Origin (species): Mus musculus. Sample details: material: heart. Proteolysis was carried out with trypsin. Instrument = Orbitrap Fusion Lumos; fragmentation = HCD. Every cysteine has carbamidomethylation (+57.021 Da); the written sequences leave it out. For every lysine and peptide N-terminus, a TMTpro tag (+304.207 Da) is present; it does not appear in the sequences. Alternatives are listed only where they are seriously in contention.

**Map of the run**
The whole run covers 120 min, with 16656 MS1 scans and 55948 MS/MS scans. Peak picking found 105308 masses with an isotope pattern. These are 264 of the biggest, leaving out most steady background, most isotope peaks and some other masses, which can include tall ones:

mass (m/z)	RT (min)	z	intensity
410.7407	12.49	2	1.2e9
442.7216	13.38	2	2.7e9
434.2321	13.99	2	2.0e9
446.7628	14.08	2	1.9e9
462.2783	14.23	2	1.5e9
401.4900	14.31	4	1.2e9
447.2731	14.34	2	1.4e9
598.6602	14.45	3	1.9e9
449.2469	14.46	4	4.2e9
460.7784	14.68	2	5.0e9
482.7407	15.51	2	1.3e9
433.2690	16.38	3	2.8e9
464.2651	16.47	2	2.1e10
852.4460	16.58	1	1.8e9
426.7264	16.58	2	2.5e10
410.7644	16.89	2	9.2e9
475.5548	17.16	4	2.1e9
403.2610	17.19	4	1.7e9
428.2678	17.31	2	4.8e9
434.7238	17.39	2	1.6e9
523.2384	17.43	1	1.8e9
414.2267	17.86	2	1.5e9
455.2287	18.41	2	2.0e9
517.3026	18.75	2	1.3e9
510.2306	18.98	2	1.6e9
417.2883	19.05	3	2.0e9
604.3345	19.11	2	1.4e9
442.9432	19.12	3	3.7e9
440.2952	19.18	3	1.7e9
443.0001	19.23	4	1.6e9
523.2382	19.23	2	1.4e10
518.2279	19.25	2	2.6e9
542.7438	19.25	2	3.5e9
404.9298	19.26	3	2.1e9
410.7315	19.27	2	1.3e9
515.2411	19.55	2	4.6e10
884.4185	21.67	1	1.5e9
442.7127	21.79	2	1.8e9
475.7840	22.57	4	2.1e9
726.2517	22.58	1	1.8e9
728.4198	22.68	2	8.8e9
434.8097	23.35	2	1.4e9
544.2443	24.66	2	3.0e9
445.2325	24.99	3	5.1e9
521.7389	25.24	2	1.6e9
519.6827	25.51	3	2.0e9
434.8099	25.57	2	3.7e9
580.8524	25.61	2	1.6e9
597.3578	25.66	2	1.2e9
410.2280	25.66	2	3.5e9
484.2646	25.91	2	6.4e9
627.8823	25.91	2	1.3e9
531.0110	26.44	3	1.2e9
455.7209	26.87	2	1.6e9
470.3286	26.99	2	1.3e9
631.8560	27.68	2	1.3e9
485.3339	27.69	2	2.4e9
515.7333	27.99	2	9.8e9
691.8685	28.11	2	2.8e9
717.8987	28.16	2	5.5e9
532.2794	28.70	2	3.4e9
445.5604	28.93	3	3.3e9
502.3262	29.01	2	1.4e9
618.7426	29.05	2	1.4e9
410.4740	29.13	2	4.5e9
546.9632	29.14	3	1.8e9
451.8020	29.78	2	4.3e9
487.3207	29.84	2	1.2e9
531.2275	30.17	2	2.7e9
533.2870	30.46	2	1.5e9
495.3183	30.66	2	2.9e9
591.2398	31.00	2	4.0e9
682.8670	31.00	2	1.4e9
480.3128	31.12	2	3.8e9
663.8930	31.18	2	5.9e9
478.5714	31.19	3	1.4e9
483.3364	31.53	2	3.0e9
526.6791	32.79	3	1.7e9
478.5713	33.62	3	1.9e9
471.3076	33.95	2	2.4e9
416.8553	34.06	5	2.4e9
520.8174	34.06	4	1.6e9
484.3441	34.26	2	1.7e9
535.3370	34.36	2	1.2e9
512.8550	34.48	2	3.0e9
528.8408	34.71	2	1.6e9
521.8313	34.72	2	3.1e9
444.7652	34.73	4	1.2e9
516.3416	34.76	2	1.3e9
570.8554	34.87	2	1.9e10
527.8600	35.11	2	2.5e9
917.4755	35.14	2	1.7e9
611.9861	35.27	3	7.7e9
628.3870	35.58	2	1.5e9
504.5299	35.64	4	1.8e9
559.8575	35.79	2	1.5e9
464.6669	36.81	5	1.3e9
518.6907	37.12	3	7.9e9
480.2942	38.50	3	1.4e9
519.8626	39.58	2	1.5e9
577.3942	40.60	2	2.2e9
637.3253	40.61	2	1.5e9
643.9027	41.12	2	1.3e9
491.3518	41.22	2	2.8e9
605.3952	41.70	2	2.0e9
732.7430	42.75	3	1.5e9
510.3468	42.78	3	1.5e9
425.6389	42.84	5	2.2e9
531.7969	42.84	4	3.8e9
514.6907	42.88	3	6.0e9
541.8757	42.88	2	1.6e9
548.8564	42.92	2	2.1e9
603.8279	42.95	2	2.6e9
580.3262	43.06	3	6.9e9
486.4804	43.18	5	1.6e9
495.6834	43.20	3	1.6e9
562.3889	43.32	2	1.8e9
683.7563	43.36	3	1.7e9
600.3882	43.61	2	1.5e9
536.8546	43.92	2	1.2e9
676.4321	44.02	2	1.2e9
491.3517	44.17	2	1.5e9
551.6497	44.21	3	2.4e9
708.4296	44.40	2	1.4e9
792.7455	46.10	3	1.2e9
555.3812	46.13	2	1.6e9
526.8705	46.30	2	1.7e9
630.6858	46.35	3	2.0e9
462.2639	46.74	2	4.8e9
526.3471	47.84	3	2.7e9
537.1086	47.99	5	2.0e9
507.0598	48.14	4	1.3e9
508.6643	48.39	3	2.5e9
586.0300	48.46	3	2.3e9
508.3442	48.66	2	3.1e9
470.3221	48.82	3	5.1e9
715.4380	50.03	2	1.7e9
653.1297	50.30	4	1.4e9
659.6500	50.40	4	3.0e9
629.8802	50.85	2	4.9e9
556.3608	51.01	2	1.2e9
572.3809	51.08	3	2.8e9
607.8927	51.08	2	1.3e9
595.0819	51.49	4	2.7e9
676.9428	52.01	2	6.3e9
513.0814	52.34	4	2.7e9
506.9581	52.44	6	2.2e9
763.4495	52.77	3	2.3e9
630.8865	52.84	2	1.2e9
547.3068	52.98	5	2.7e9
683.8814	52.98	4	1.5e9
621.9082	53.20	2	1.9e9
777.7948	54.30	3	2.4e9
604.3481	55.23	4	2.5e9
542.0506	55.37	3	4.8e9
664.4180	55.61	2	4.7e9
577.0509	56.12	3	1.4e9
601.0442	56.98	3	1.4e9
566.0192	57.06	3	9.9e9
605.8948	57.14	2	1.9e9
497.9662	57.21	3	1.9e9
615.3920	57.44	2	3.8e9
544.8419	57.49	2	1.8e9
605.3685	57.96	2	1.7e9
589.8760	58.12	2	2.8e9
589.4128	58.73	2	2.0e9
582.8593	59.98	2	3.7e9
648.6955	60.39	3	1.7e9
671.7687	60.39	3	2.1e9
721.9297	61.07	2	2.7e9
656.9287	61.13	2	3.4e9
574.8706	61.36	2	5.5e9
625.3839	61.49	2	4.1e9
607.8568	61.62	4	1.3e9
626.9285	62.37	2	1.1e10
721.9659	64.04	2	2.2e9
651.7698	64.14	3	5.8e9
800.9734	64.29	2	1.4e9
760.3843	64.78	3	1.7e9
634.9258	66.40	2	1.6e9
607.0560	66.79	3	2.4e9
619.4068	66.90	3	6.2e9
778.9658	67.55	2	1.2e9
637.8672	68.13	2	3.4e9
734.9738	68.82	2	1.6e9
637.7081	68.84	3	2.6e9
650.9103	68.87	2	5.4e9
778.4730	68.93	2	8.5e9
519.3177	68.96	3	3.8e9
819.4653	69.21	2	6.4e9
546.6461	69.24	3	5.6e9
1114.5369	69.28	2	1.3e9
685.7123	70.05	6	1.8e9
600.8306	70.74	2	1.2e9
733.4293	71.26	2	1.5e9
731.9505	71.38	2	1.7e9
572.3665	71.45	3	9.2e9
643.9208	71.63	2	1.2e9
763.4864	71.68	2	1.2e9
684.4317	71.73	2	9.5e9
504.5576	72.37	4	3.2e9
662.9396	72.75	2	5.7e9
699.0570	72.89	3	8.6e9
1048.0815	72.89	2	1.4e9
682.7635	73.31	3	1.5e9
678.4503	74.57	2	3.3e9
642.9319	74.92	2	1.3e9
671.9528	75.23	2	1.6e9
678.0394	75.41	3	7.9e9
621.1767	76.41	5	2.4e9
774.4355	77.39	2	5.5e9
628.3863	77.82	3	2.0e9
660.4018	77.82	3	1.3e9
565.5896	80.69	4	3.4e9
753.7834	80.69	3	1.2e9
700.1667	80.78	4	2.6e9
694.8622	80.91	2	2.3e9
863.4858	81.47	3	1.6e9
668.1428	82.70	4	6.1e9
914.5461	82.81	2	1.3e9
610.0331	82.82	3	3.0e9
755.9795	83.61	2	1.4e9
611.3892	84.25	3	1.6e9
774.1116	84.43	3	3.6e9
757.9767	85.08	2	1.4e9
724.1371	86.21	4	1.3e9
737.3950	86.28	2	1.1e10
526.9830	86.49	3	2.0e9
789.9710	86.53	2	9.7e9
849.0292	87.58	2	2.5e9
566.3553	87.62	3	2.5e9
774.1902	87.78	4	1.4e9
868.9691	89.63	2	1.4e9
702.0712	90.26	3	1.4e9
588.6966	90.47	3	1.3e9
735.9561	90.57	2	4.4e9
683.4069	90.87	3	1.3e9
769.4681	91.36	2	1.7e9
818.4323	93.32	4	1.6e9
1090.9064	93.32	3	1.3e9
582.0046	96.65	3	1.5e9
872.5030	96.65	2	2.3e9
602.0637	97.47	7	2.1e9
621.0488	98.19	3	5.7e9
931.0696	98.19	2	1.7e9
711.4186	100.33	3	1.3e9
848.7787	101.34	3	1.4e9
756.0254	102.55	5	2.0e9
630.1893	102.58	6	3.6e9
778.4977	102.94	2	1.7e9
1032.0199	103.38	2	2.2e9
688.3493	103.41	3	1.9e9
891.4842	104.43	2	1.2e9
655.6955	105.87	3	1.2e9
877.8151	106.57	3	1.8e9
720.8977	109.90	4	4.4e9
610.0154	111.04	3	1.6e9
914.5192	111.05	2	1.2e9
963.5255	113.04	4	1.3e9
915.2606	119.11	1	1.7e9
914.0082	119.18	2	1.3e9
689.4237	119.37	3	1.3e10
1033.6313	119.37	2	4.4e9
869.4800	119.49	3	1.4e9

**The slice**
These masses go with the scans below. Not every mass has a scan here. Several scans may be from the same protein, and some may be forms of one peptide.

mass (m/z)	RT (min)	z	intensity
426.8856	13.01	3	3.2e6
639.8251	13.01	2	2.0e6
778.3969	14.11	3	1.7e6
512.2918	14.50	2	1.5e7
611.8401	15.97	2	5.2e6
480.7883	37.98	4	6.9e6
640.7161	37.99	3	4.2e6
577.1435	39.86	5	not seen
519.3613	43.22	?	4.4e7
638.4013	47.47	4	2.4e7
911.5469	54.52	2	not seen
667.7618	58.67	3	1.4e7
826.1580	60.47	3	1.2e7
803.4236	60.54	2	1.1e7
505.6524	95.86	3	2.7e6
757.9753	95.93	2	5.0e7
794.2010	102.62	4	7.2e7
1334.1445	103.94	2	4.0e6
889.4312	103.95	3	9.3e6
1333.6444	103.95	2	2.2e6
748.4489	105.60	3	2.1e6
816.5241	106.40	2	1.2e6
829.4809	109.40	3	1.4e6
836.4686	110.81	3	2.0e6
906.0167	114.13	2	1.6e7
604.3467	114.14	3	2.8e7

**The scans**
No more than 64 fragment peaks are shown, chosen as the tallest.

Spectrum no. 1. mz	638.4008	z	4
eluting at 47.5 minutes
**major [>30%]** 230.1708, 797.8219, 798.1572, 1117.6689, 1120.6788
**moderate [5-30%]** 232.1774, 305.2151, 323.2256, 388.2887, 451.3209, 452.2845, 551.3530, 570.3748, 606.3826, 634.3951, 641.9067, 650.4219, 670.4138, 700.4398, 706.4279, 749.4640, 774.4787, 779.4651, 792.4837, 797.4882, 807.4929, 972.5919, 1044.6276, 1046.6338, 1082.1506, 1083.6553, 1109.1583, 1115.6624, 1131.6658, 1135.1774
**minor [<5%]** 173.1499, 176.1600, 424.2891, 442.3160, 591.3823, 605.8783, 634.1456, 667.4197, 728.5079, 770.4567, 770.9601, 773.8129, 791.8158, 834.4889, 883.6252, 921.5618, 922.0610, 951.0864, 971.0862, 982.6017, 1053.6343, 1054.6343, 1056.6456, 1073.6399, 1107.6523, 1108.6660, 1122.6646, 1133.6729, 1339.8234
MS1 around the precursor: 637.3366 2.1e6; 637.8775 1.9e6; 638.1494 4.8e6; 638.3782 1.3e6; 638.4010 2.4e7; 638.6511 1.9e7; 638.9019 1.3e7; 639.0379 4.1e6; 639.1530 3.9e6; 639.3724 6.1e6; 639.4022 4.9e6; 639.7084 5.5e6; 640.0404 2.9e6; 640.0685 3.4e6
Assignment: FVVEKAEQQKK [high]
Source protein: Prohibitin 1 (Phb1, P67778)
Matched peaks: [(451.3209, "y1"), (883.6252, "y2"), (442.3160, "y2^2+"), (570.3748, "y4^2+"), (1339.8234, "y6"), (670.4138, "y6^2+"), (591.3823, "y7^3+"), (951.0864, "y8^2+"), (634.3951, "y8^3+"), (667.4197, "y9^3+"), (700.4398, "y10^3+"), (452.2845, "b1"), (551.3530, "b2"), (650.4219, "b3"), (779.4651, "b4"), (606.3826, "b5^2+"), (641.9067, "b6^2+"), (706.4279, "b7^2+"), (770.4567, "b8^2+"), (834.4889, "b9^2+"), (424.2891, "a1"), (634.1456, "prec-17^4+"), (305.2151, "intact tag"), (770.9601, "b8^2+ iso1")]

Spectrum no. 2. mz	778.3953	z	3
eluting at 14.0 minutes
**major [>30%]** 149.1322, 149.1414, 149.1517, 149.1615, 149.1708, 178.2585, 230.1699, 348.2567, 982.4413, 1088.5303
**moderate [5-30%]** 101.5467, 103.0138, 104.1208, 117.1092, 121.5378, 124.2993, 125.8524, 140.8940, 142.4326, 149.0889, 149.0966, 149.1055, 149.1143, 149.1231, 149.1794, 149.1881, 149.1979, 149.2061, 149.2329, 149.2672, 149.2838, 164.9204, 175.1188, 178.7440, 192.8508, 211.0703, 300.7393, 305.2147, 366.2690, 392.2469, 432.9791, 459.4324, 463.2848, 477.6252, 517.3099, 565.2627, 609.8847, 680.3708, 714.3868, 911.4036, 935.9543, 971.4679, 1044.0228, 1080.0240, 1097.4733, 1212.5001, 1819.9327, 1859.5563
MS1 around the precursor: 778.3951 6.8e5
Assignment: SAPKEDDASASTSQ[+0.9840]SSR [fairly high]
Source protein: Eukaryotic translation initiation factor 4B (Eif4b, Q8BGD9)
Matched peaks: [(175.1188, "y1"), (565.2627, "y5"), (911.4036, "y9"), (982.4413, "y10"), (1097.4733, "y11"), (1212.5001, "y12"), (935.9543, "y15^2+"), (971.4679, "y16^2+"), (392.2469, "b1"), (463.2848, "b2"), (1080.0240, "b16^2+"), (305.2147, "intact tag")]

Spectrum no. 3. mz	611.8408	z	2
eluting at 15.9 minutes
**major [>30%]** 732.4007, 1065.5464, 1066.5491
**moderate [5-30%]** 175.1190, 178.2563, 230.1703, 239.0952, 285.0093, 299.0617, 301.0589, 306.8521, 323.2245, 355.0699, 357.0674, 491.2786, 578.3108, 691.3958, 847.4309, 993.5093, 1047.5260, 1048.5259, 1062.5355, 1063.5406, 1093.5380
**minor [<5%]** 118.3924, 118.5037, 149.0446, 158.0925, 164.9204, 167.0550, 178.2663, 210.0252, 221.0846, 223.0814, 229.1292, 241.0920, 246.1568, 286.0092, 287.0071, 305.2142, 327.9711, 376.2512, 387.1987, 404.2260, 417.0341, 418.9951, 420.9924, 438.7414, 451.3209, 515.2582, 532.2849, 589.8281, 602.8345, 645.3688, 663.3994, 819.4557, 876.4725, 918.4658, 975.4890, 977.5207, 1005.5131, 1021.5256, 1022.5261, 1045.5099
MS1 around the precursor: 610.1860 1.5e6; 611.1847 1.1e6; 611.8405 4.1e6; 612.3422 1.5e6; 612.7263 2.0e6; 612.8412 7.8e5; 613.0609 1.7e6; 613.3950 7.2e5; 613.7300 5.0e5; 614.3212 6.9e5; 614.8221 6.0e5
Assignment: ADSIQGTAR [high]
Source protein: Tenascin XB (Tnxb, A0A5F8MPH8)
Matched peaks: [(175.1190, "y1"), (246.1568, "y2"), (404.2260, "y4"), (532.2849, "y5"), (645.3688, "y6"), (732.4007, "y7"), (847.4309, "y8"), (376.2512, "b1"), (491.2786, "b2"), (578.3108, "b3"), (691.3958, "b4"), (819.4557, "b5"), (876.4725, "b6"), (977.5207, "b7"), (158.0925, "y1-17"), (229.1292, "y2-17"), (387.1987, "y4-17"), (515.2582, "y5-17"), (663.3994, "a4"), (602.8345, "prec-18^2+"), (305.2142, "intact tag")]

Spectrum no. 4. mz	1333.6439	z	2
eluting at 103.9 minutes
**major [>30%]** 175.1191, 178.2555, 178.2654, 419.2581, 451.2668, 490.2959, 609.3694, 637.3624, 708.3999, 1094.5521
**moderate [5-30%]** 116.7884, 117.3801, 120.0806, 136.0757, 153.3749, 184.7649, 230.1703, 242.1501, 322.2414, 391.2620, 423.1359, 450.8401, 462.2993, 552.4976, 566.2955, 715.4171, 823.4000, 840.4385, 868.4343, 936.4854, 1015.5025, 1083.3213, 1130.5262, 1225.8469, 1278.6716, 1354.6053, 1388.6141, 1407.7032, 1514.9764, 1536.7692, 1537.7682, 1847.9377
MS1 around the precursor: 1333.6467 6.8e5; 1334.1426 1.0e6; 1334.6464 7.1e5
Assignment: NAFACFDEEAIGTIQEDYLR [high]
Source protein: a variant or close relative of Myosin regulatory light chain 12B (Myl12b, Q3THE2)
Matched peaks: [(175.1191, "y1"), (451.2668, "y3"), (566.2955, "y4"), (823.4000, "y6"), (936.4854, "y7"), (1094.5521, "y9"), (1278.6716, "y11"), (1407.7032, "y12"), (1536.7692, "y13"), (419.2581, "b1"), (490.2959, "b2"), (637.3624, "b3"), (708.3999, "b4"), (868.4343, "b5"), (1015.5025, "b6"), (1130.5262, "b7"), (1388.6141, "b9"), (391.2620, "a1"), (462.2993, "a2"), (609.3694, "a3"), (840.4385, "a5"), (242.1501, "internal-IQ"), (423.1359, "internal-CFD"), (120.0806, "Imm-F"), (136.0757, "Imm-Y"), (1537.7682, "y13 iso1")]

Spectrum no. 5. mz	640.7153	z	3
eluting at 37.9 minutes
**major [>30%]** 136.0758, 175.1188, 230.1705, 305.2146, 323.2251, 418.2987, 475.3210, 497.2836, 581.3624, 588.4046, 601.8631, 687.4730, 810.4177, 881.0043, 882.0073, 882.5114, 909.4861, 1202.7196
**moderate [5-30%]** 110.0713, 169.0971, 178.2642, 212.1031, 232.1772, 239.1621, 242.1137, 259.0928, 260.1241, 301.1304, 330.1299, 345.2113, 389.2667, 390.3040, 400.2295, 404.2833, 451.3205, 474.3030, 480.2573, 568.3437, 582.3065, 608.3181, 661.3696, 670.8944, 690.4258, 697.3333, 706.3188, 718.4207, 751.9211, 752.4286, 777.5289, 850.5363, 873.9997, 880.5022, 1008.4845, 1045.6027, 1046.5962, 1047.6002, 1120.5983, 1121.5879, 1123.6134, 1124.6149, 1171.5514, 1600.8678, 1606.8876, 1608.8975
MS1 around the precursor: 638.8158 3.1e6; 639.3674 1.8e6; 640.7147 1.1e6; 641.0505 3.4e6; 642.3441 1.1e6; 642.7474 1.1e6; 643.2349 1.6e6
Assignment: IYHPNVDKLGR [high]
Source protein: Ubiquitin-conjugating enzyme E2 N (Ube2n, P61089)
Matched peaks: [(175.1188, "y1"), (777.5289, "y4"), (389.2667, "y4^2+"), (1202.7196, "y8"), (601.8631, "y8^2+"), (751.9211, "y10^2+"), (418.2987, "b1"), (581.3624, "b2"), (718.4207, "b3"), (390.3040, "a1"), (690.4258, "a3"), (110.0713, "Imm-H"), (136.0758, "Imm-Y"), (305.2146, "intact tag"), (752.4286, "y10^2+ iso1")]

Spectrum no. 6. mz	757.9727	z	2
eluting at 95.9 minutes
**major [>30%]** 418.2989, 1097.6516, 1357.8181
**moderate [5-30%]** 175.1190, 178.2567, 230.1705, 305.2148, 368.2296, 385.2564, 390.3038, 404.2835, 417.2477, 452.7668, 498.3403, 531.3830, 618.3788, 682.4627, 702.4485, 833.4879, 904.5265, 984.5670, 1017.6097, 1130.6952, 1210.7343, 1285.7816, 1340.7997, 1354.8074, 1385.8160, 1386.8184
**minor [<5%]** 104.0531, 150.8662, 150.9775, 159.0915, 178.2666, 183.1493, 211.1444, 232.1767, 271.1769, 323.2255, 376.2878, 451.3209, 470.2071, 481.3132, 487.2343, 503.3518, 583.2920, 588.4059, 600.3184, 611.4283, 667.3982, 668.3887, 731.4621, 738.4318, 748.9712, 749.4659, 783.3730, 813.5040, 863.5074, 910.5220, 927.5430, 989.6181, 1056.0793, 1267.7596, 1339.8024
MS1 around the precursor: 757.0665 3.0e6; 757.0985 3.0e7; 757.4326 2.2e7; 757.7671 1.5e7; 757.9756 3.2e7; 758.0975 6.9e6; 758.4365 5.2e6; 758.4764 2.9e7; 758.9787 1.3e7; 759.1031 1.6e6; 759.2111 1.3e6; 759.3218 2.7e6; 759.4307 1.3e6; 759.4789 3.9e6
Assignment: LIGNMALLPLR [high]
Source protein: Actin-related protein 2/3 complex subunit 3 (Arpc3, Q9JM76)
Matched peaks: [(175.1190, "y1"), (385.2564, "y3"), (498.3403, "y4"), (611.4283, "y5"), (682.4627, "y6"), (813.5040, "y7"), (927.5430, "y8"), (984.5670, "y9"), (1097.6516, "y10"), (418.2989, "b1"), (531.3830, "b2"), (588.4059, "b3"), (702.4485, "b4"), (833.4879, "b5"), (904.5265, "b6"), (1017.6097, "b7"), (1130.6952, "b8"), (271.1769, "y2-17"), (368.2296, "y3-17"), (481.3132, "y4-17"), (910.5220, "y8-17"), (390.3038, "a1"), (989.6181, "a7"), (748.9712, "prec-18^2+"), (749.4659, "prec-17^2+"), (183.1493, "internal-LP-28"), (211.1444, "internal-LP"), (104.0531, "Imm-M"), (305.2148, "intact tag")]

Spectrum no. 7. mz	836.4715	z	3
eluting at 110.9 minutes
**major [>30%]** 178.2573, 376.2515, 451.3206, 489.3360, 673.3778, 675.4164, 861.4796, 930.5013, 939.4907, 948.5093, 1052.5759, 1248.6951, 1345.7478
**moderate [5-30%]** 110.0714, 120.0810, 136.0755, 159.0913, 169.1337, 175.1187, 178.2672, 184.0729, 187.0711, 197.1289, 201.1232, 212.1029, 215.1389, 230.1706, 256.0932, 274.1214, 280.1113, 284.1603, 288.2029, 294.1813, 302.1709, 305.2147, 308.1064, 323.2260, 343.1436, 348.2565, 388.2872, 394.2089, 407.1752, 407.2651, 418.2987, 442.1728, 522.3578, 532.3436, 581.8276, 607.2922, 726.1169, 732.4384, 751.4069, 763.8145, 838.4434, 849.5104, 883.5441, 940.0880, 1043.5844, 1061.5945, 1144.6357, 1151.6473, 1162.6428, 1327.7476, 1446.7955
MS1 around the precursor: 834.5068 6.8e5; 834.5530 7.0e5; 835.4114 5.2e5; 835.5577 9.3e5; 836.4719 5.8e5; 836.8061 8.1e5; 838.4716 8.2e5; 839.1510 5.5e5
Assignment: AIWGESLTPPVLTSFTTGGLR [fairly high]
Source protein: Tenascin XB (Tnxb, A0A5F8MPH8)
Matched peaks: [(175.1187, "y1"), (288.2029, "y2"), (751.4069, "y7"), (838.4434, "y8"), (939.4907, "y9"), (1052.5759, "y10"), (1151.6473, "y11"), (1248.6951, "y12"), (1345.7478, "y13"), (673.3778, "y13^2+"), (1446.7955, "y14"), (376.2515, "b1"), (489.3360, "b2"), (675.4164, "b3"), (732.4384, "b4"), (861.4796, "b5"), (948.5093, "b6"), (1061.5945, "b7"), (1162.6428, "b8"), (1327.7476, "y13-18"), (930.5013, "b6-18"), (1043.5844, "b7-18"), (1144.6357, "b8-18"), (348.2565, "a1"), (169.1337, "internal-PV-28"), (187.0711, "internal-GE"), (197.1289, "internal-PV"), (201.1232, "internal-SL"), (215.1389, "internal-LT"), (284.1603, "internal-SLT-18"), (294.1813, "internal-PPV"), (302.1709, "internal-SLT"), (407.2651, "internal-PPVL"), (120.0810, "Imm-F"), (159.0913, "Imm-W"), (305.2147, "intact tag")]

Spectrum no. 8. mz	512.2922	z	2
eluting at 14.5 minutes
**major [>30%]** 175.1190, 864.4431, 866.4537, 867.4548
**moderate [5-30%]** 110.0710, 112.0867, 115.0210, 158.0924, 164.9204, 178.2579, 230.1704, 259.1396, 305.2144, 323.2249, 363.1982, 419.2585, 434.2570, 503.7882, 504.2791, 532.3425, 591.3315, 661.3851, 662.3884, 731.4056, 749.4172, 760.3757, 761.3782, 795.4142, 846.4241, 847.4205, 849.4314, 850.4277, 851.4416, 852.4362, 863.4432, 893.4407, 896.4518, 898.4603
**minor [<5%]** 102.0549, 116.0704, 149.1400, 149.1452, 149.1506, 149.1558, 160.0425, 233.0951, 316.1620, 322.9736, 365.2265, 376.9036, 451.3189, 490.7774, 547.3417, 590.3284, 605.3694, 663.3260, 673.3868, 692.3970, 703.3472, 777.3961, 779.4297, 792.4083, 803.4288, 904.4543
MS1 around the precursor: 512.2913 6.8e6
Assignment: unassigned

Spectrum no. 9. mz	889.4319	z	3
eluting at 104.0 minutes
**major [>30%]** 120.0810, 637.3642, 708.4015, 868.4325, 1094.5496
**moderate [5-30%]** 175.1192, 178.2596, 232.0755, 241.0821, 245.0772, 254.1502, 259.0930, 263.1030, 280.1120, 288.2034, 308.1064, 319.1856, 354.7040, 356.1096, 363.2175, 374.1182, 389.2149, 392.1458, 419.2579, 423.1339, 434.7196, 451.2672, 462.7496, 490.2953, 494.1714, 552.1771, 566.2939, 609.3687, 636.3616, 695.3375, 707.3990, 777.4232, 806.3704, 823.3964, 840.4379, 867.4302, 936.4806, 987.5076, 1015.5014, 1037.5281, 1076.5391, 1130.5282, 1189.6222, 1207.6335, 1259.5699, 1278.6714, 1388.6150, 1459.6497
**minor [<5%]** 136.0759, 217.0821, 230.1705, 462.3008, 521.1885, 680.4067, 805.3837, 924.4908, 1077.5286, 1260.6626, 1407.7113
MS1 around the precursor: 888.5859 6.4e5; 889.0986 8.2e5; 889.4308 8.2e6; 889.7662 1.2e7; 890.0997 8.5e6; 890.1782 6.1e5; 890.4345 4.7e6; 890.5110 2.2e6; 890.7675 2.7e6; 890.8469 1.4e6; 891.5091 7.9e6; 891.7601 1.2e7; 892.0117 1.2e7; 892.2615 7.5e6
Same neutral mass as scan 4, at another charge and at about the same time. Shared peaks include that scan's y1, y3, y4, y6, y7, y9, y11 and y12.
Assignment: NAFACFDEEAIGTIQEDYLR [high]
Source protein: a variant or close relative of Myosin regulatory light chain 12B (Myl12b, Q3THE2)
Matched peaks: [(175.1192, "y1"), (288.2034, "y2"), (451.2672, "y3"), (566.2939, "y4"), (695.3375, "y5"), (823.3964, "y6"), (936.4806, "y7"), (1037.5281, "y8"), (1094.5496, "y9"), (1207.6335, "y10"), (1278.6714, "y11"), (1407.7113, "y12"), (419.2579, "b1"), (490.2953, "b2"), (637.3642, "b3"), (708.4015, "b4"), (868.4325, "b5"), (1015.5014, "b6"), (1130.5282, "b7"), (1259.5699, "b8"), (1388.6150, "b9"), (1459.6497, "b10"), (805.3837, "y6-18"), (806.3704, "y6-17"), (1076.5391, "y9-18"), (1077.5286, "y9-17"), (1189.6222, "y10-18"), (1260.6626, "y11-18"), (462.3008, "a2"), (609.3687, "a3"), (680.4067, "a4"), (840.4379, "a5"), (987.5076, "a6"), (217.0821, "internal-DE-28"), (232.0755, "internal-AC"), (241.0821, "internal-EE-18"), (245.0772, "internal-DE"), (259.0930, "internal-EE"), (263.1030, "internal-FD"), (280.1120, "internal-CF-28"), (308.1064, "internal-CF"), (356.1096, "internal-DEE-18"), (374.1182, "internal-DEE"), (392.1458, "internal-FDE"), (423.1339, "internal-CFD"), (494.1714, "internal-ACFD"), (521.1885, "internal-FDEE"), (552.1771, "internal-CFDE"), (120.0810, "Imm-F"), (136.0759, "Imm-Y")]

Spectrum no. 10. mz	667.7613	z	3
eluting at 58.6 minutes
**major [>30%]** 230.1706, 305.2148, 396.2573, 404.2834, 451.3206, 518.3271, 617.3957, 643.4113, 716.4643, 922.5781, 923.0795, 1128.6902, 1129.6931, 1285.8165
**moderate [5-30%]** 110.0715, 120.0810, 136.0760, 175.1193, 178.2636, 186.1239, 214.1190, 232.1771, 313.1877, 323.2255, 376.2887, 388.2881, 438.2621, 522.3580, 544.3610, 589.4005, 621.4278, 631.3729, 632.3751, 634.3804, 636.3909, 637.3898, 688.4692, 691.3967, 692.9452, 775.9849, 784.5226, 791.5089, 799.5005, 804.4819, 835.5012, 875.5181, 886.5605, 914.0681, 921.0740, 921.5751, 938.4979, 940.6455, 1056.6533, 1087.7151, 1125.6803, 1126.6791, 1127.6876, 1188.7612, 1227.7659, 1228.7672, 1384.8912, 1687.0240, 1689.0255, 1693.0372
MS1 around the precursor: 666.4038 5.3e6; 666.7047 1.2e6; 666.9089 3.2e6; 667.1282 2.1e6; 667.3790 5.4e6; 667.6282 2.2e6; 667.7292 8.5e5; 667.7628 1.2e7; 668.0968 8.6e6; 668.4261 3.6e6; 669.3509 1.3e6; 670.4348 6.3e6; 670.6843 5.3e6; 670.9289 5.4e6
Assignment: VNVVPTFGKK [high]
Source protein: Ubiquitin-like FUBI-ribosomal protein eS30 fusion protein (Fau, P62862)
Matched peaks: [(451.3206, "y1"), (940.6455, "y3"), (1087.7151, "y4"), (544.3610, "y4^2+"), (1188.7612, "y5"), (1285.8165, "y6"), (643.4113, "y6^2+"), (1384.8912, "y7"), (692.9452, "y7^2+"), (799.5005, "y9^2+"), (404.2834, "b1"), (518.3271, "b2"), (617.3957, "b3"), (716.4643, "b4"), (775.9849, "b9^2+"), (376.2887, "a1"), (589.4005, "a3"), (688.4692, "a4"), (186.1239, "internal-NV-28"), (214.1190, "internal-NV"), (313.1877, "internal-NVV"), (835.5012, "internal-PTFGK"), (120.0810, "Imm-F"), (305.2148, "intact tag")]

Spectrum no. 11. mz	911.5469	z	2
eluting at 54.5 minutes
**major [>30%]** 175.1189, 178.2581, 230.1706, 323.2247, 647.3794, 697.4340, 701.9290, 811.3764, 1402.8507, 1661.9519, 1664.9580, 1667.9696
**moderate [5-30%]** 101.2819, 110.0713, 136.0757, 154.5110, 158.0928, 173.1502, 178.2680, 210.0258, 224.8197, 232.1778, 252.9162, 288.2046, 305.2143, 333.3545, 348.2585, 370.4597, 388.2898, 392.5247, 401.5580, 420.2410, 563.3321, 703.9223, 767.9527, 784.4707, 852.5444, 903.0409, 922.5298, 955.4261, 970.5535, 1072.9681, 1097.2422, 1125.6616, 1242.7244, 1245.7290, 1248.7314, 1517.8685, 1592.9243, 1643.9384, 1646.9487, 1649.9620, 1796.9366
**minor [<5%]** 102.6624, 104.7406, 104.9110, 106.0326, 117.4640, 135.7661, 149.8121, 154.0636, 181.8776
Assignment: DKWSPALQIR [high]
Source protein: Ubiquitin-conjugating enzyme E2 N (Ube2n, P61089)
Matched peaks: [(175.1189, "y1"), (288.2046, "y2"), (697.4340, "y6"), (784.4707, "y7"), (970.5535, "y8"), (1402.8507, "y9"), (701.9290, "y9^2+"), (420.2410, "b1"), (852.5444, "b2"), (1125.6616, "b4"), (647.3794, "b6^2+"), (703.9223, "b7^2+"), (767.9527, "b8^2+"), (158.0928, "y1-17"), (1517.8685, "b8-17"), (903.0409, "prec-17^2+"), (305.2143, "intact tag")]

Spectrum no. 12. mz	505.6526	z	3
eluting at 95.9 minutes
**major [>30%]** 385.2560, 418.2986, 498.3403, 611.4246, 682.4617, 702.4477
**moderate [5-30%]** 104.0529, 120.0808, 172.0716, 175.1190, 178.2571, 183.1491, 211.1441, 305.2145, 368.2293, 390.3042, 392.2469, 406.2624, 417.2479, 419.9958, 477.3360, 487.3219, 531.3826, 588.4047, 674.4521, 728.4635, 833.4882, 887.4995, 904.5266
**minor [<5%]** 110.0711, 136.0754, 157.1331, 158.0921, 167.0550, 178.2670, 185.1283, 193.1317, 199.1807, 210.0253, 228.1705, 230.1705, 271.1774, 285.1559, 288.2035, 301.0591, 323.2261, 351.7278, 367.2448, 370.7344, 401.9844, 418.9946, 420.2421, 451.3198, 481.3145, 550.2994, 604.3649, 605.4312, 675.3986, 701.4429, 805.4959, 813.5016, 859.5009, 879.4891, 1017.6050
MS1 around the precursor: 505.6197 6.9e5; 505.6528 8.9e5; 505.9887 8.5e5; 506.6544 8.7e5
Same neutral mass as scan 6, at another charge and at about the same time. The peaks in common include scan 6's b6, b7, y1, y3, y4, y5, y6 and y7.
Assignment: LIGNMALLPLR [high]
Source protein: Actin-related protein 2/3 complex subunit 3 (Arpc3, Q9JM76)
Matched peaks: [(175.1190, "y1"), (288.2035, "y2"), (385.2560, "y3"), (193.1317, "y3^2+"), (498.3403, "y4"), (611.4246, "y5"), (682.4617, "y6"), (813.5016, "y7"), (418.2986, "b1"), (531.3826, "b2"), (588.4047, "b3"), (702.4477, "b4"), (833.4882, "b5"), (904.5266, "b6"), (1017.6050, "b7"), (158.0921, "y1-17"), (271.1774, "y2-17"), (367.2448, "y3-18"), (368.2293, "y3-17"), (481.3145, "y4-17"), (887.4995, "b6-17"), (390.3042, "a1"), (674.4521, "a4"), (805.4959, "a5"), (157.1331, "internal-AL-28"), (172.0716, "internal-GN"), (183.1491, "internal-LP-28"), (185.1283, "internal-AL"), (211.1441, "internal-LP"), (285.1559, "internal-IGN"), (104.0529, "Imm-M"), (305.2145, "intact tag")]

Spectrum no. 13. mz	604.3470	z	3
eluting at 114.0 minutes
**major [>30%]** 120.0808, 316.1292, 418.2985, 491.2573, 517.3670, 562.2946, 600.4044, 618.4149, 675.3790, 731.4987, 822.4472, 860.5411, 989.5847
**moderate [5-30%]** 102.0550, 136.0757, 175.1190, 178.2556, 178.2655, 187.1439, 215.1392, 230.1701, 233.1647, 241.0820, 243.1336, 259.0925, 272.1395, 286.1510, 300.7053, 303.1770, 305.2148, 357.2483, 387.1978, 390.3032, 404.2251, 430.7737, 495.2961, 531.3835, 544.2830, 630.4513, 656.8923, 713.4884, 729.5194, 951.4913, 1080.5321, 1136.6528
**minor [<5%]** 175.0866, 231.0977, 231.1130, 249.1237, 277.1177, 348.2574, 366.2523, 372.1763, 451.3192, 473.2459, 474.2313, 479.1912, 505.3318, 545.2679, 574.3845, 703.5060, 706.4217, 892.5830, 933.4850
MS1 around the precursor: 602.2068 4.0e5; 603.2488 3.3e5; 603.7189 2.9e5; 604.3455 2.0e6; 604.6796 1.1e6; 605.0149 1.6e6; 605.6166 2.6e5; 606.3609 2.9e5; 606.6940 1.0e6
Assignment: LVTLEEFLASTQR [high]
Source protein: Nucleobindin-1 (Nucb1, Q02819)
Matched peaks: [(175.1190, "y1"), (303.1770, "y2"), (404.2251, "y3"), (491.2573, "y4"), (562.2946, "y5"), (675.3790, "y6"), (822.4472, "y7"), (951.4913, "y8"), (1080.5321, "y9"), (418.2985, "b1"), (517.3670, "b2"), (618.4149, "b3"), (731.4987, "b4"), (860.5411, "b5"), (989.5847, "b6"), (1136.6528, "b7"), (286.1510, "y2-17"), (387.1978, "y3-17"), (473.2459, "y4-18"), (474.2313, "y4-17"), (544.2830, "y5-18"), (545.2679, "y5-17"), (933.4850, "y8-18"), (600.4044, "b3-18"), (713.4884, "b4-18"), (390.3032, "a1"), (703.5060, "a4"), (187.1439, "internal-TL-28"), (215.1392, "internal-TL"), (231.0977, "internal-EE-28"), (241.0820, "internal-EE-18"), (243.1336, "internal-LE"), (249.1237, "internal-EF-28"), (259.0925, "internal-EE"), (277.1177, "internal-EF"), (372.1763, "internal-LEE"), (102.0550, "Imm-E"), (120.0808, "Imm-F"), (305.2148, "intact tag")]

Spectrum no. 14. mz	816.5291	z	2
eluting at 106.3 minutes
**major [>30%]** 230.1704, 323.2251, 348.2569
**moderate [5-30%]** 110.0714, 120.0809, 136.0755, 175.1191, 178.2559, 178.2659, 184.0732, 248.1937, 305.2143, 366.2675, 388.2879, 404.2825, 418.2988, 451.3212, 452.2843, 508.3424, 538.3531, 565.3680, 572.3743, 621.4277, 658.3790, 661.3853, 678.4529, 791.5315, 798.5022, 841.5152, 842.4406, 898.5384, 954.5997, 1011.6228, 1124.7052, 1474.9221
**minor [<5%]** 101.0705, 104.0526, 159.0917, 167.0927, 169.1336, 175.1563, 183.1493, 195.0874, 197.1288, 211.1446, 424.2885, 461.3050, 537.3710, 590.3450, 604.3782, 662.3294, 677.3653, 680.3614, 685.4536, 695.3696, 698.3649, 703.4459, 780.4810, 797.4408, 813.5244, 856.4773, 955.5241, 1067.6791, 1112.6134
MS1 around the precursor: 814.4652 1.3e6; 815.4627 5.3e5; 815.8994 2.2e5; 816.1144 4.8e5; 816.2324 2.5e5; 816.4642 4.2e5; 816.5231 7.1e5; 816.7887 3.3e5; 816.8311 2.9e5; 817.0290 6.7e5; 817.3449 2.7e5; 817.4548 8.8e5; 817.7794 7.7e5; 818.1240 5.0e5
Assignment: FILYGLIGK [fairly high]
Source protein: Tenascin XB (Tnxb, A0A5F8MPH8)
Matched peaks: [(451.3212, "y1"), (508.3424, "y2"), (621.4277, "y3"), (791.5315, "y5"), (954.5997, "y6"), (1067.6791, "y7"), (452.2843, "b1"), (565.3680, "b2"), (678.4529, "b3"), (841.5152, "b4"), (898.5384, "b5"), (1011.6228, "b6"), (1124.7052, "b7"), (424.2885, "a1"), (537.3710, "a2"), (813.5244, "a4"), (120.0809, "Imm-F"), (136.0755, "Imm-Y"), (305.2143, "intact tag")]

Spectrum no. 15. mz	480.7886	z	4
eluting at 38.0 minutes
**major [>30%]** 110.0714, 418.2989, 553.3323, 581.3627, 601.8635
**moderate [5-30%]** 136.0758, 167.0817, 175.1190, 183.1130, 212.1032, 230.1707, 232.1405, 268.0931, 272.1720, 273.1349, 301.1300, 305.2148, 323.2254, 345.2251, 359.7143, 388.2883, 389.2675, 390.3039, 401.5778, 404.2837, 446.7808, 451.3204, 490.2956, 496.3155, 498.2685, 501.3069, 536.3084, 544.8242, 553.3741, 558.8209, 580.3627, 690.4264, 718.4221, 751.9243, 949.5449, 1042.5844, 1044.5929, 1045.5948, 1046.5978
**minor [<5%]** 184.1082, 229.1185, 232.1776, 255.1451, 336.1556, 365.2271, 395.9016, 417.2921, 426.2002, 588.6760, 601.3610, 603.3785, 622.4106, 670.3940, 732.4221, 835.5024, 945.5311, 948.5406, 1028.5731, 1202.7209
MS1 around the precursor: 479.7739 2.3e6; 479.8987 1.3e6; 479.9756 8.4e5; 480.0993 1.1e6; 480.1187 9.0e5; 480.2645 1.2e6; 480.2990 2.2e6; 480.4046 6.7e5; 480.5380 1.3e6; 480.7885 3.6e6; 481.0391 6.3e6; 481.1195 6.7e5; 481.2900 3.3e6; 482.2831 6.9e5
Same neutral mass as scan 5, in a different charge state and at about the same time. Recurring here: that scan's b1, b2, b3, y1, y4^2+, y8, y8^2+ and y10^2+.
Assignment: IYHPNVDKLGR [high]
Source protein: Ubiquitin-conjugating enzyme E2 N (Ube2n, P61089)
Matched peaks: [(175.1190, "y1"), (232.1405, "y2"), (345.2251, "y3"), (389.2675, "y4^2+"), (446.7808, "y5^2+"), (496.3155, "y6^2+"), (553.3323, "y7^2+"), (1202.7209, "y8"), (601.8635, "y8^2+"), (401.5778, "y8^3+"), (670.3940, "y9^2+"), (751.9243, "y10^2+"), (418.2989, "b1"), (581.3627, "b2"), (718.4221, "b3"), (359.7143, "b3^2+"), (544.8242, "y7-17^2+"), (390.3039, "a1"), (690.4264, "a3"), (184.1082, "internal-PN-28"), (212.1032, "internal-PN"), (273.1349, "internal-YH-28"), (301.1300, "internal-YH"), (426.2002, "internal-PNVD"), (110.0714, "Imm-H"), (136.0758, "Imm-Y"), (305.2148, "intact tag")]

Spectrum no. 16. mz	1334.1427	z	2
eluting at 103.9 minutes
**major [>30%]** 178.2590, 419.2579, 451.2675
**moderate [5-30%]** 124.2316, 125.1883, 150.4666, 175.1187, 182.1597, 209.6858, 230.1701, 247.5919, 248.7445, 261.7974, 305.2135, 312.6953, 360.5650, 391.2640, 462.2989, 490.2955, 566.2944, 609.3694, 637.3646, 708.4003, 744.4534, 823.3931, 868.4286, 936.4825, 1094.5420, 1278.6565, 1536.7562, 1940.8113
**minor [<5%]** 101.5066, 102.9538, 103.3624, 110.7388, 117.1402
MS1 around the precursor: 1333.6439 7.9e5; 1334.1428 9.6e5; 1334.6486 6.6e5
Assignment: NAFACFDEEAIGTIQEDYLR selected as M+1 [high]
Source protein: a variant or close relative of Myosin regulatory light chain 12B (Myl12b, Q3THE2)
Matched peaks: [(175.1187, "y1"), (451.2675, "y3"), (566.2944, "y4"), (823.3931, "y6"), (936.4825, "y7"), (1094.5420, "y9"), (1536.7562, "y13"), (419.2579, "b1"), (490.2955, "b2"), (637.3646, "b3"), (708.4003, "b4"), (868.4286, "b5"), (391.2640, "a1"), (462.2989, "a2"), (609.3694, "a3"), (305.2135, "intact tag")]

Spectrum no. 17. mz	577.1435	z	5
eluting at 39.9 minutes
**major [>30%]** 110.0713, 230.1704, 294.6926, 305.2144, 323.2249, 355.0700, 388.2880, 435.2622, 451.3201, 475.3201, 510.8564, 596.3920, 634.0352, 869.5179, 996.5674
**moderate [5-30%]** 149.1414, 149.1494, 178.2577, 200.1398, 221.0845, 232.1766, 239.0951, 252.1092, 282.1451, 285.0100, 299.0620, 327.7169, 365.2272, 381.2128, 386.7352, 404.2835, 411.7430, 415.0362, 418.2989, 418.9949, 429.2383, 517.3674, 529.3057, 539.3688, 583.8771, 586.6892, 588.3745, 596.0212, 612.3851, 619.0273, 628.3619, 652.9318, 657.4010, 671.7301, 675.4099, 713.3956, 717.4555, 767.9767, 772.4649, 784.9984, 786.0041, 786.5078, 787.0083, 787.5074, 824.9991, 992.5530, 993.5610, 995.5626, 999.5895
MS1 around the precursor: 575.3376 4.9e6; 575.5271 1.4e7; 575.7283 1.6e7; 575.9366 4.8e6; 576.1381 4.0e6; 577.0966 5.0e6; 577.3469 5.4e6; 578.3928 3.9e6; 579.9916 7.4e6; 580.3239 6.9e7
Assignment: VALKGNIETNHNLPPSHK [high]
Source protein: Isocitrate dehydrogenase [NAD] subunit gamma 1, mitochondrial (Idh3g, P70404)
Matched peaks: [(451.3201, "y1"), (588.3745, "y2"), (294.6926, "y2^2+"), (675.4099, "y3"), (772.4649, "y4"), (386.7352, "y4^2+"), (869.5179, "y5"), (435.2622, "y5^2+"), (404.2835, "b1"), (475.3201, "b2"), (510.8564, "b4^2+"), (539.3688, "b5^2+"), (596.3920, "b6^2+"), (652.9318, "b7^2+"), (717.4555, "b8^2+"), (767.9767, "b9^2+"), (824.9991, "b10^2+"), (596.0212, "b11^3+"), (634.0352, "b12^3+"), (671.7301, "b13^3+"), (657.4010, "y3-18"), (252.1092, "internal-NH"), (282.1451, "internal-PPS"), (110.0713, "Imm-H"), (305.2144, "intact tag")]

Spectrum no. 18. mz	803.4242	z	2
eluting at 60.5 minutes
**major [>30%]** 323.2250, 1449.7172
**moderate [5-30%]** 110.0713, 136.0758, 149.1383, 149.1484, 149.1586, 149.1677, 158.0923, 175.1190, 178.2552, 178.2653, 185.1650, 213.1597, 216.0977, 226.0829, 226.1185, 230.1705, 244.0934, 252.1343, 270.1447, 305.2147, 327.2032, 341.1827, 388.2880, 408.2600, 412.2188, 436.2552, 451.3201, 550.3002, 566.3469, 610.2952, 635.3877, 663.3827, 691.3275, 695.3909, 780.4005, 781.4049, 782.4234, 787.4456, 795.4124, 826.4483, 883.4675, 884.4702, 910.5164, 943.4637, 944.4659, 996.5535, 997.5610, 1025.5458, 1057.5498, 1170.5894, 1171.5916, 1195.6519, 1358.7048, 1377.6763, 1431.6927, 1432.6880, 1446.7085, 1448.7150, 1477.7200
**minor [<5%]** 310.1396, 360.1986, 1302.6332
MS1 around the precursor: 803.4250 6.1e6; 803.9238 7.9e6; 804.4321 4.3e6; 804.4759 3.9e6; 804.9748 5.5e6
Assignment: MNLYGIYSGQR [high]
Source protein: Tenascin XB (Tnxb, A0A5F8MPH8)
Matched peaks: [(175.1190, "y1"), (360.1986, "y3"), (610.2952, "y5"), (780.4005, "y7"), (943.4637, "y8"), (1170.5894, "y10"), (436.2552, "b1"), (550.3002, "b2"), (663.3827, "b3"), (826.4483, "b4"), (883.4675, "b5"), (996.5535, "b6"), (158.0923, "y1-17"), (408.2600, "a1"), (635.3877, "a3"), (136.0758, "Imm-Y"), (305.2147, "intact tag"), (997.5610, "b6 iso1")]

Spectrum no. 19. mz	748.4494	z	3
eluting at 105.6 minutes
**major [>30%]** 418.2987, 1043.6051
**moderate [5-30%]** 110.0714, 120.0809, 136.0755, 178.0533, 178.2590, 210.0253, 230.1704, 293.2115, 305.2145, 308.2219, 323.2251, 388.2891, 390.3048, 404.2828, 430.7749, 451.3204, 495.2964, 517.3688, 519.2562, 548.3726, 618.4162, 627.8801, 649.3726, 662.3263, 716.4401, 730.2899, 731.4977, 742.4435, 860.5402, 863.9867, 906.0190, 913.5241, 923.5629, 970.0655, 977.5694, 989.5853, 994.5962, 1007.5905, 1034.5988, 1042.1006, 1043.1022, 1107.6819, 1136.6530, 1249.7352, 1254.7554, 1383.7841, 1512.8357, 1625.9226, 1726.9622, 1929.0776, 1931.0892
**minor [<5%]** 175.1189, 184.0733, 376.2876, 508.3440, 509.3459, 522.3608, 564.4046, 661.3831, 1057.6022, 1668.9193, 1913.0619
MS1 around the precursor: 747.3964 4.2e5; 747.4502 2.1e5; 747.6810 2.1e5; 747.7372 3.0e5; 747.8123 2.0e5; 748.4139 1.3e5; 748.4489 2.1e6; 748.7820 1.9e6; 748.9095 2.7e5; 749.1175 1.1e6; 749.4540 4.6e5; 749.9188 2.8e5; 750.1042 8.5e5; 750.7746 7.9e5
Against scan 13, this peptide measures about 432.31 Da heavier. The peaks in common include that scan's b1, b2, b3, b4, b5, b6 and b7. Shifted by that mass: that scan's y4 to 923.5629 (y5 here), y5 to 994.5962 (y6 here), y6 to 1107.6819 (y7 here), y7 to 1254.7554 (y8 here), y8 to 1383.7841 (y9 here).
Assignment: LVTLEEFLASTQRK [high]
Source protein: Nucleobindin-1 (Nucb1, Q02819)
Matched peaks: [(451.3204, "y1"), (923.5629, "y5"), (994.5962, "y6"), (1107.6819, "y7"), (1254.7554, "y8"), (627.8801, "y8^2+"), (1383.7841, "y9"), (1512.8357, "y10"), (1625.9226, "y11"), (1726.9622, "y12"), (863.9867, "y12^2+"), (913.5241, "y13^2+"), (418.2987, "b1"), (517.3688, "b2"), (618.4162, "b3"), (731.4977, "b4"), (860.5402, "b5"), (989.5853, "b6"), (1136.6530, "b7"), (1249.7352, "b8"), (977.5694, "y6-17"), (390.3048, "a1"), (742.4435, "prec-18^3+"), (120.0809, "Imm-F"), (305.2145, "intact tag")]

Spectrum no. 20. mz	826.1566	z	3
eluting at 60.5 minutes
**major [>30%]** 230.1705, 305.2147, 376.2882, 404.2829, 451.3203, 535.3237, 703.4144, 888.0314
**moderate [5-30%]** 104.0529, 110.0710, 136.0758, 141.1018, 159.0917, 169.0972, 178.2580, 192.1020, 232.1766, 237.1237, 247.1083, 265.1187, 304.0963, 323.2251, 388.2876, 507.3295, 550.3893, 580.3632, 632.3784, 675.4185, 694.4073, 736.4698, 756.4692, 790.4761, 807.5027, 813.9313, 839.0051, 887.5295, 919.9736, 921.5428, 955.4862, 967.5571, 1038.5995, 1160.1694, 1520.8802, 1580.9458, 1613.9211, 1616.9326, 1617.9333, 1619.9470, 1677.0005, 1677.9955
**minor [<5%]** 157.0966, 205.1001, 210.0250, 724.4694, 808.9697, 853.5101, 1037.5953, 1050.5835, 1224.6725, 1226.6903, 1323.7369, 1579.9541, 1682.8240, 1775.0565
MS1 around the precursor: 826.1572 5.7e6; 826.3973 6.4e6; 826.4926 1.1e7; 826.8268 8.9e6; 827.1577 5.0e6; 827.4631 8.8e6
Assignment: VMPAPPPKENAWVK [high]
Source protein: Eukaryotic translation initiation factor 4B (Eif4b, Q8BGD9)
Matched peaks: [(451.3203, "y1"), (550.3893, "y2"), (736.4698, "y3"), (807.5027, "y4"), (921.5428, "y5"), (1050.5835, "y6"), (1579.9541, "y8"), (790.4761, "y8^2+"), (1677.0005, "y9"), (839.0051, "y9^2+"), (887.5295, "y10^2+"), (404.2829, "b1"), (535.3237, "b2"), (632.3784, "b3"), (703.4144, "b4"), (376.2882, "a1"), (507.3295, "a2"), (675.4185, "a4"), (141.1018, "internal-PA-28"), (169.0972, "internal-PA"), (724.4694, "internal-PPPK"), (853.5101, "internal-PPPKE"), (967.5571, "internal-PPPKEN"), (104.0529, "Imm-M"), (159.0917, "Imm-W"), (305.2147, "intact tag"), (888.0314, "y10^2+ iso1"), (1580.9458, "y8 iso1"), (1677.9955, "y9 iso1")]

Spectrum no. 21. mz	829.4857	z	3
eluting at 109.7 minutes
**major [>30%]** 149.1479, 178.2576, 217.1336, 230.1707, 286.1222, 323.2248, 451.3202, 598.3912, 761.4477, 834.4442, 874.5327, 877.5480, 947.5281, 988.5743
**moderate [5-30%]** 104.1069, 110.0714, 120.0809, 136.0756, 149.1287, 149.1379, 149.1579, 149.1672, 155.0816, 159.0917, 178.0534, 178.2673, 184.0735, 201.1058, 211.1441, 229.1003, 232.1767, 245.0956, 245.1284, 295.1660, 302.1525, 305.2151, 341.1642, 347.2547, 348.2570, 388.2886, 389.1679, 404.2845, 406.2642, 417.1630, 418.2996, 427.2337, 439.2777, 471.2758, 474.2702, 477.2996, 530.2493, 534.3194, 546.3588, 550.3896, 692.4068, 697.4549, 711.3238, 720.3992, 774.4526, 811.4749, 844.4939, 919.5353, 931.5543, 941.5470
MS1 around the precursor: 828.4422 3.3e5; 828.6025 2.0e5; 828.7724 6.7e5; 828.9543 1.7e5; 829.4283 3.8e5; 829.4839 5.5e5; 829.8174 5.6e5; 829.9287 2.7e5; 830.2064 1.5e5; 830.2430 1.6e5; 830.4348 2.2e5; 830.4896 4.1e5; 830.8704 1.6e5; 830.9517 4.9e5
Assignment: IQSQIGGPFLSLPM[+15.9949]VFK [high]
Source protein: Mitochondrial nicotinamide adenine dinucleotide transporter SLC25A51 (Slc25a51, Q5HZI9)
Matched peaks: [(451.3202, "y1"), (598.3912, "y2"), (697.4549, "y3"), (844.4939, "y4"), (941.5470, "y5"), (471.2758, "y5^2+"), (418.2996, "b1"), (546.3588, "b2"), (761.4477, "b4"), (874.5327, "b5"), (931.5543, "b6"), (988.5743, "b7"), (877.5480, "y5-64"), (439.2777, "y5-64^2+"), (692.4068, "y9-18^2+"), (302.1525, "internal-GPF"), (120.0809, "Imm-F"), (305.2151, "intact tag")]

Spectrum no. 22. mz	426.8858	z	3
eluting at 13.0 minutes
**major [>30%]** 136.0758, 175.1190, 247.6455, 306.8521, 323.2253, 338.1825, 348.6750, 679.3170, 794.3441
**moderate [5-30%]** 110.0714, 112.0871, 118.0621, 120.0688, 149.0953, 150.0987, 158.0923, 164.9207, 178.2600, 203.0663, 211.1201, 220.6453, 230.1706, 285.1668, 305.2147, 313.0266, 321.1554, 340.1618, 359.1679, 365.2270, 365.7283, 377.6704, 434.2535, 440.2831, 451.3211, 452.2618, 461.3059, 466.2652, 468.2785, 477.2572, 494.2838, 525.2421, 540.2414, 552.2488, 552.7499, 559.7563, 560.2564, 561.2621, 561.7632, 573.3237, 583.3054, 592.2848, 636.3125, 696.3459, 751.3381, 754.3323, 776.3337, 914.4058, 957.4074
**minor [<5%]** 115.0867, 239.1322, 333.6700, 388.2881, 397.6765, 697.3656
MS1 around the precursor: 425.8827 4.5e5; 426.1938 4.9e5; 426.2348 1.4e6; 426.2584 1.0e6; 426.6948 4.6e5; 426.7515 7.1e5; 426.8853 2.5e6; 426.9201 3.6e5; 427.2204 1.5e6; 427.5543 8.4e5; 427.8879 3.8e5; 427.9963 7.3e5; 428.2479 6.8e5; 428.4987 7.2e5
Assignment: YDSDRYR [high]
Source protein: Eukaryotic translation initiation factor 4B (Eif4b, Q8BGD9)
Matched peaks: [(175.1190, "y1"), (338.1825, "y2"), (494.2838, "y3"), (247.6455, "y3^2+"), (696.3459, "y5"), (348.6750, "y5^2+"), (468.2785, "b1"), (583.3054, "b2"), (158.0923, "y1-17"), (321.1554, "y2-17"), (477.2572, "y3-17"), (239.1322, "y3-17^2+"), (592.2848, "y4-17"), (679.3170, "y5-17"), (340.1618, "y5-17^2+"), (794.3441, "y6-17"), (397.6765, "y6-17^2+"), (440.2831, "a1"), (203.0663, "internal-DS"), (359.1679, "internal-SDR"), (112.0871, "Imm-R-17"), (136.0758, "Imm-Y"), (305.2147, "intact tag")]

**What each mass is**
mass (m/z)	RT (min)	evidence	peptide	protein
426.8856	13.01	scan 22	YDSDRYR	Eif4b
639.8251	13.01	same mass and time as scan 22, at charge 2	YDSDRYR	Eif4b
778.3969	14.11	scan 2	SAPKEDDASASTSQ[+0.9840]SSR	Eif4b
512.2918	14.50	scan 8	unknown	-
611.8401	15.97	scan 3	ADSIQGTAR	Tnxb
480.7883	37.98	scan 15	IYHPNVDKLGR	Ube2n
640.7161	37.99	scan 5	IYHPNVDKLGR	Ube2n
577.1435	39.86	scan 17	VALKGNIETNHNLPPSHK	Idh3g
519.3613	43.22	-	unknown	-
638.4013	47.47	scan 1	FVVEKAEQQKK	Phb1
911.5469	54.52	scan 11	DKWSPALQIR	Ube2n
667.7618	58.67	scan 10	VNVVPTFGKK	Fau
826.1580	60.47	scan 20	VMPAPPPKENAWVK	Eif4b
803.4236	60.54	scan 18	MNLYGIYSGQR	Tnxb
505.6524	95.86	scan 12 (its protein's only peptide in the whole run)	LIGNMALLPLR	Arpc3 (rests on one peptide)
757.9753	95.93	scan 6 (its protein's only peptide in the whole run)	LIGNMALLPLR	Arpc3 (rests on one peptide)
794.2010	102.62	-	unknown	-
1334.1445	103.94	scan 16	NAFACFDEEAIGTIQEDYLR selected as M+1	a variant or close relative of Myl12b
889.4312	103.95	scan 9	NAFACFDEEAIGTIQEDYLR	a variant or close relative of Myl12b
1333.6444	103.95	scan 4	NAFACFDEEAIGTIQEDYLR	a variant or close relative of Myl12b
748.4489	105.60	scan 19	LVTLEEFLASTQRK	Nucb1
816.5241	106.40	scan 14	FILYGLIGK	Tnxb
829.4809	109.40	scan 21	IQSQIGGPFLSLPM[+15.9949]VFK	Slc25a51
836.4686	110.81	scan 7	AIWGESLTPPVLTSFTTGGLR	Tnxb
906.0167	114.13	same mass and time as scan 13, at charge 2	LVTLEEFLASTQR	Nucb1
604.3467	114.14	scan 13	LVTLEEFLASTQR	Nucb1

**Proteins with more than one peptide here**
- Scans 2, 20 and 22: 3 peptides of Eukaryotic translation initiation factor 4B (Eif4b, Q8BGD9). These scans cover residues 228-234, 340-356 and 473-486 of its 611 residues.
- Scans 3, 7, 14 and 18: 4 peptides of Tenascin XB (Tnxb, A0A5F8MPH8). These scans cover residues 1356-1364, 2582-2592, 3854-3862 and 4115-4135 of its 4356 residues.
- Scans 5, 11 and 15: 2 peptides of Ubiquitin-conjugating enzyme E2 N (Ube2n, P61089). These scans cover residues 75-85 and 93-102 of its 152 residues.
- Scans 13 and 19: 2 peptides of Nucleobindin-1 (Nucb1, Q02819). These scans cover residues 310-323 of its 459 residues.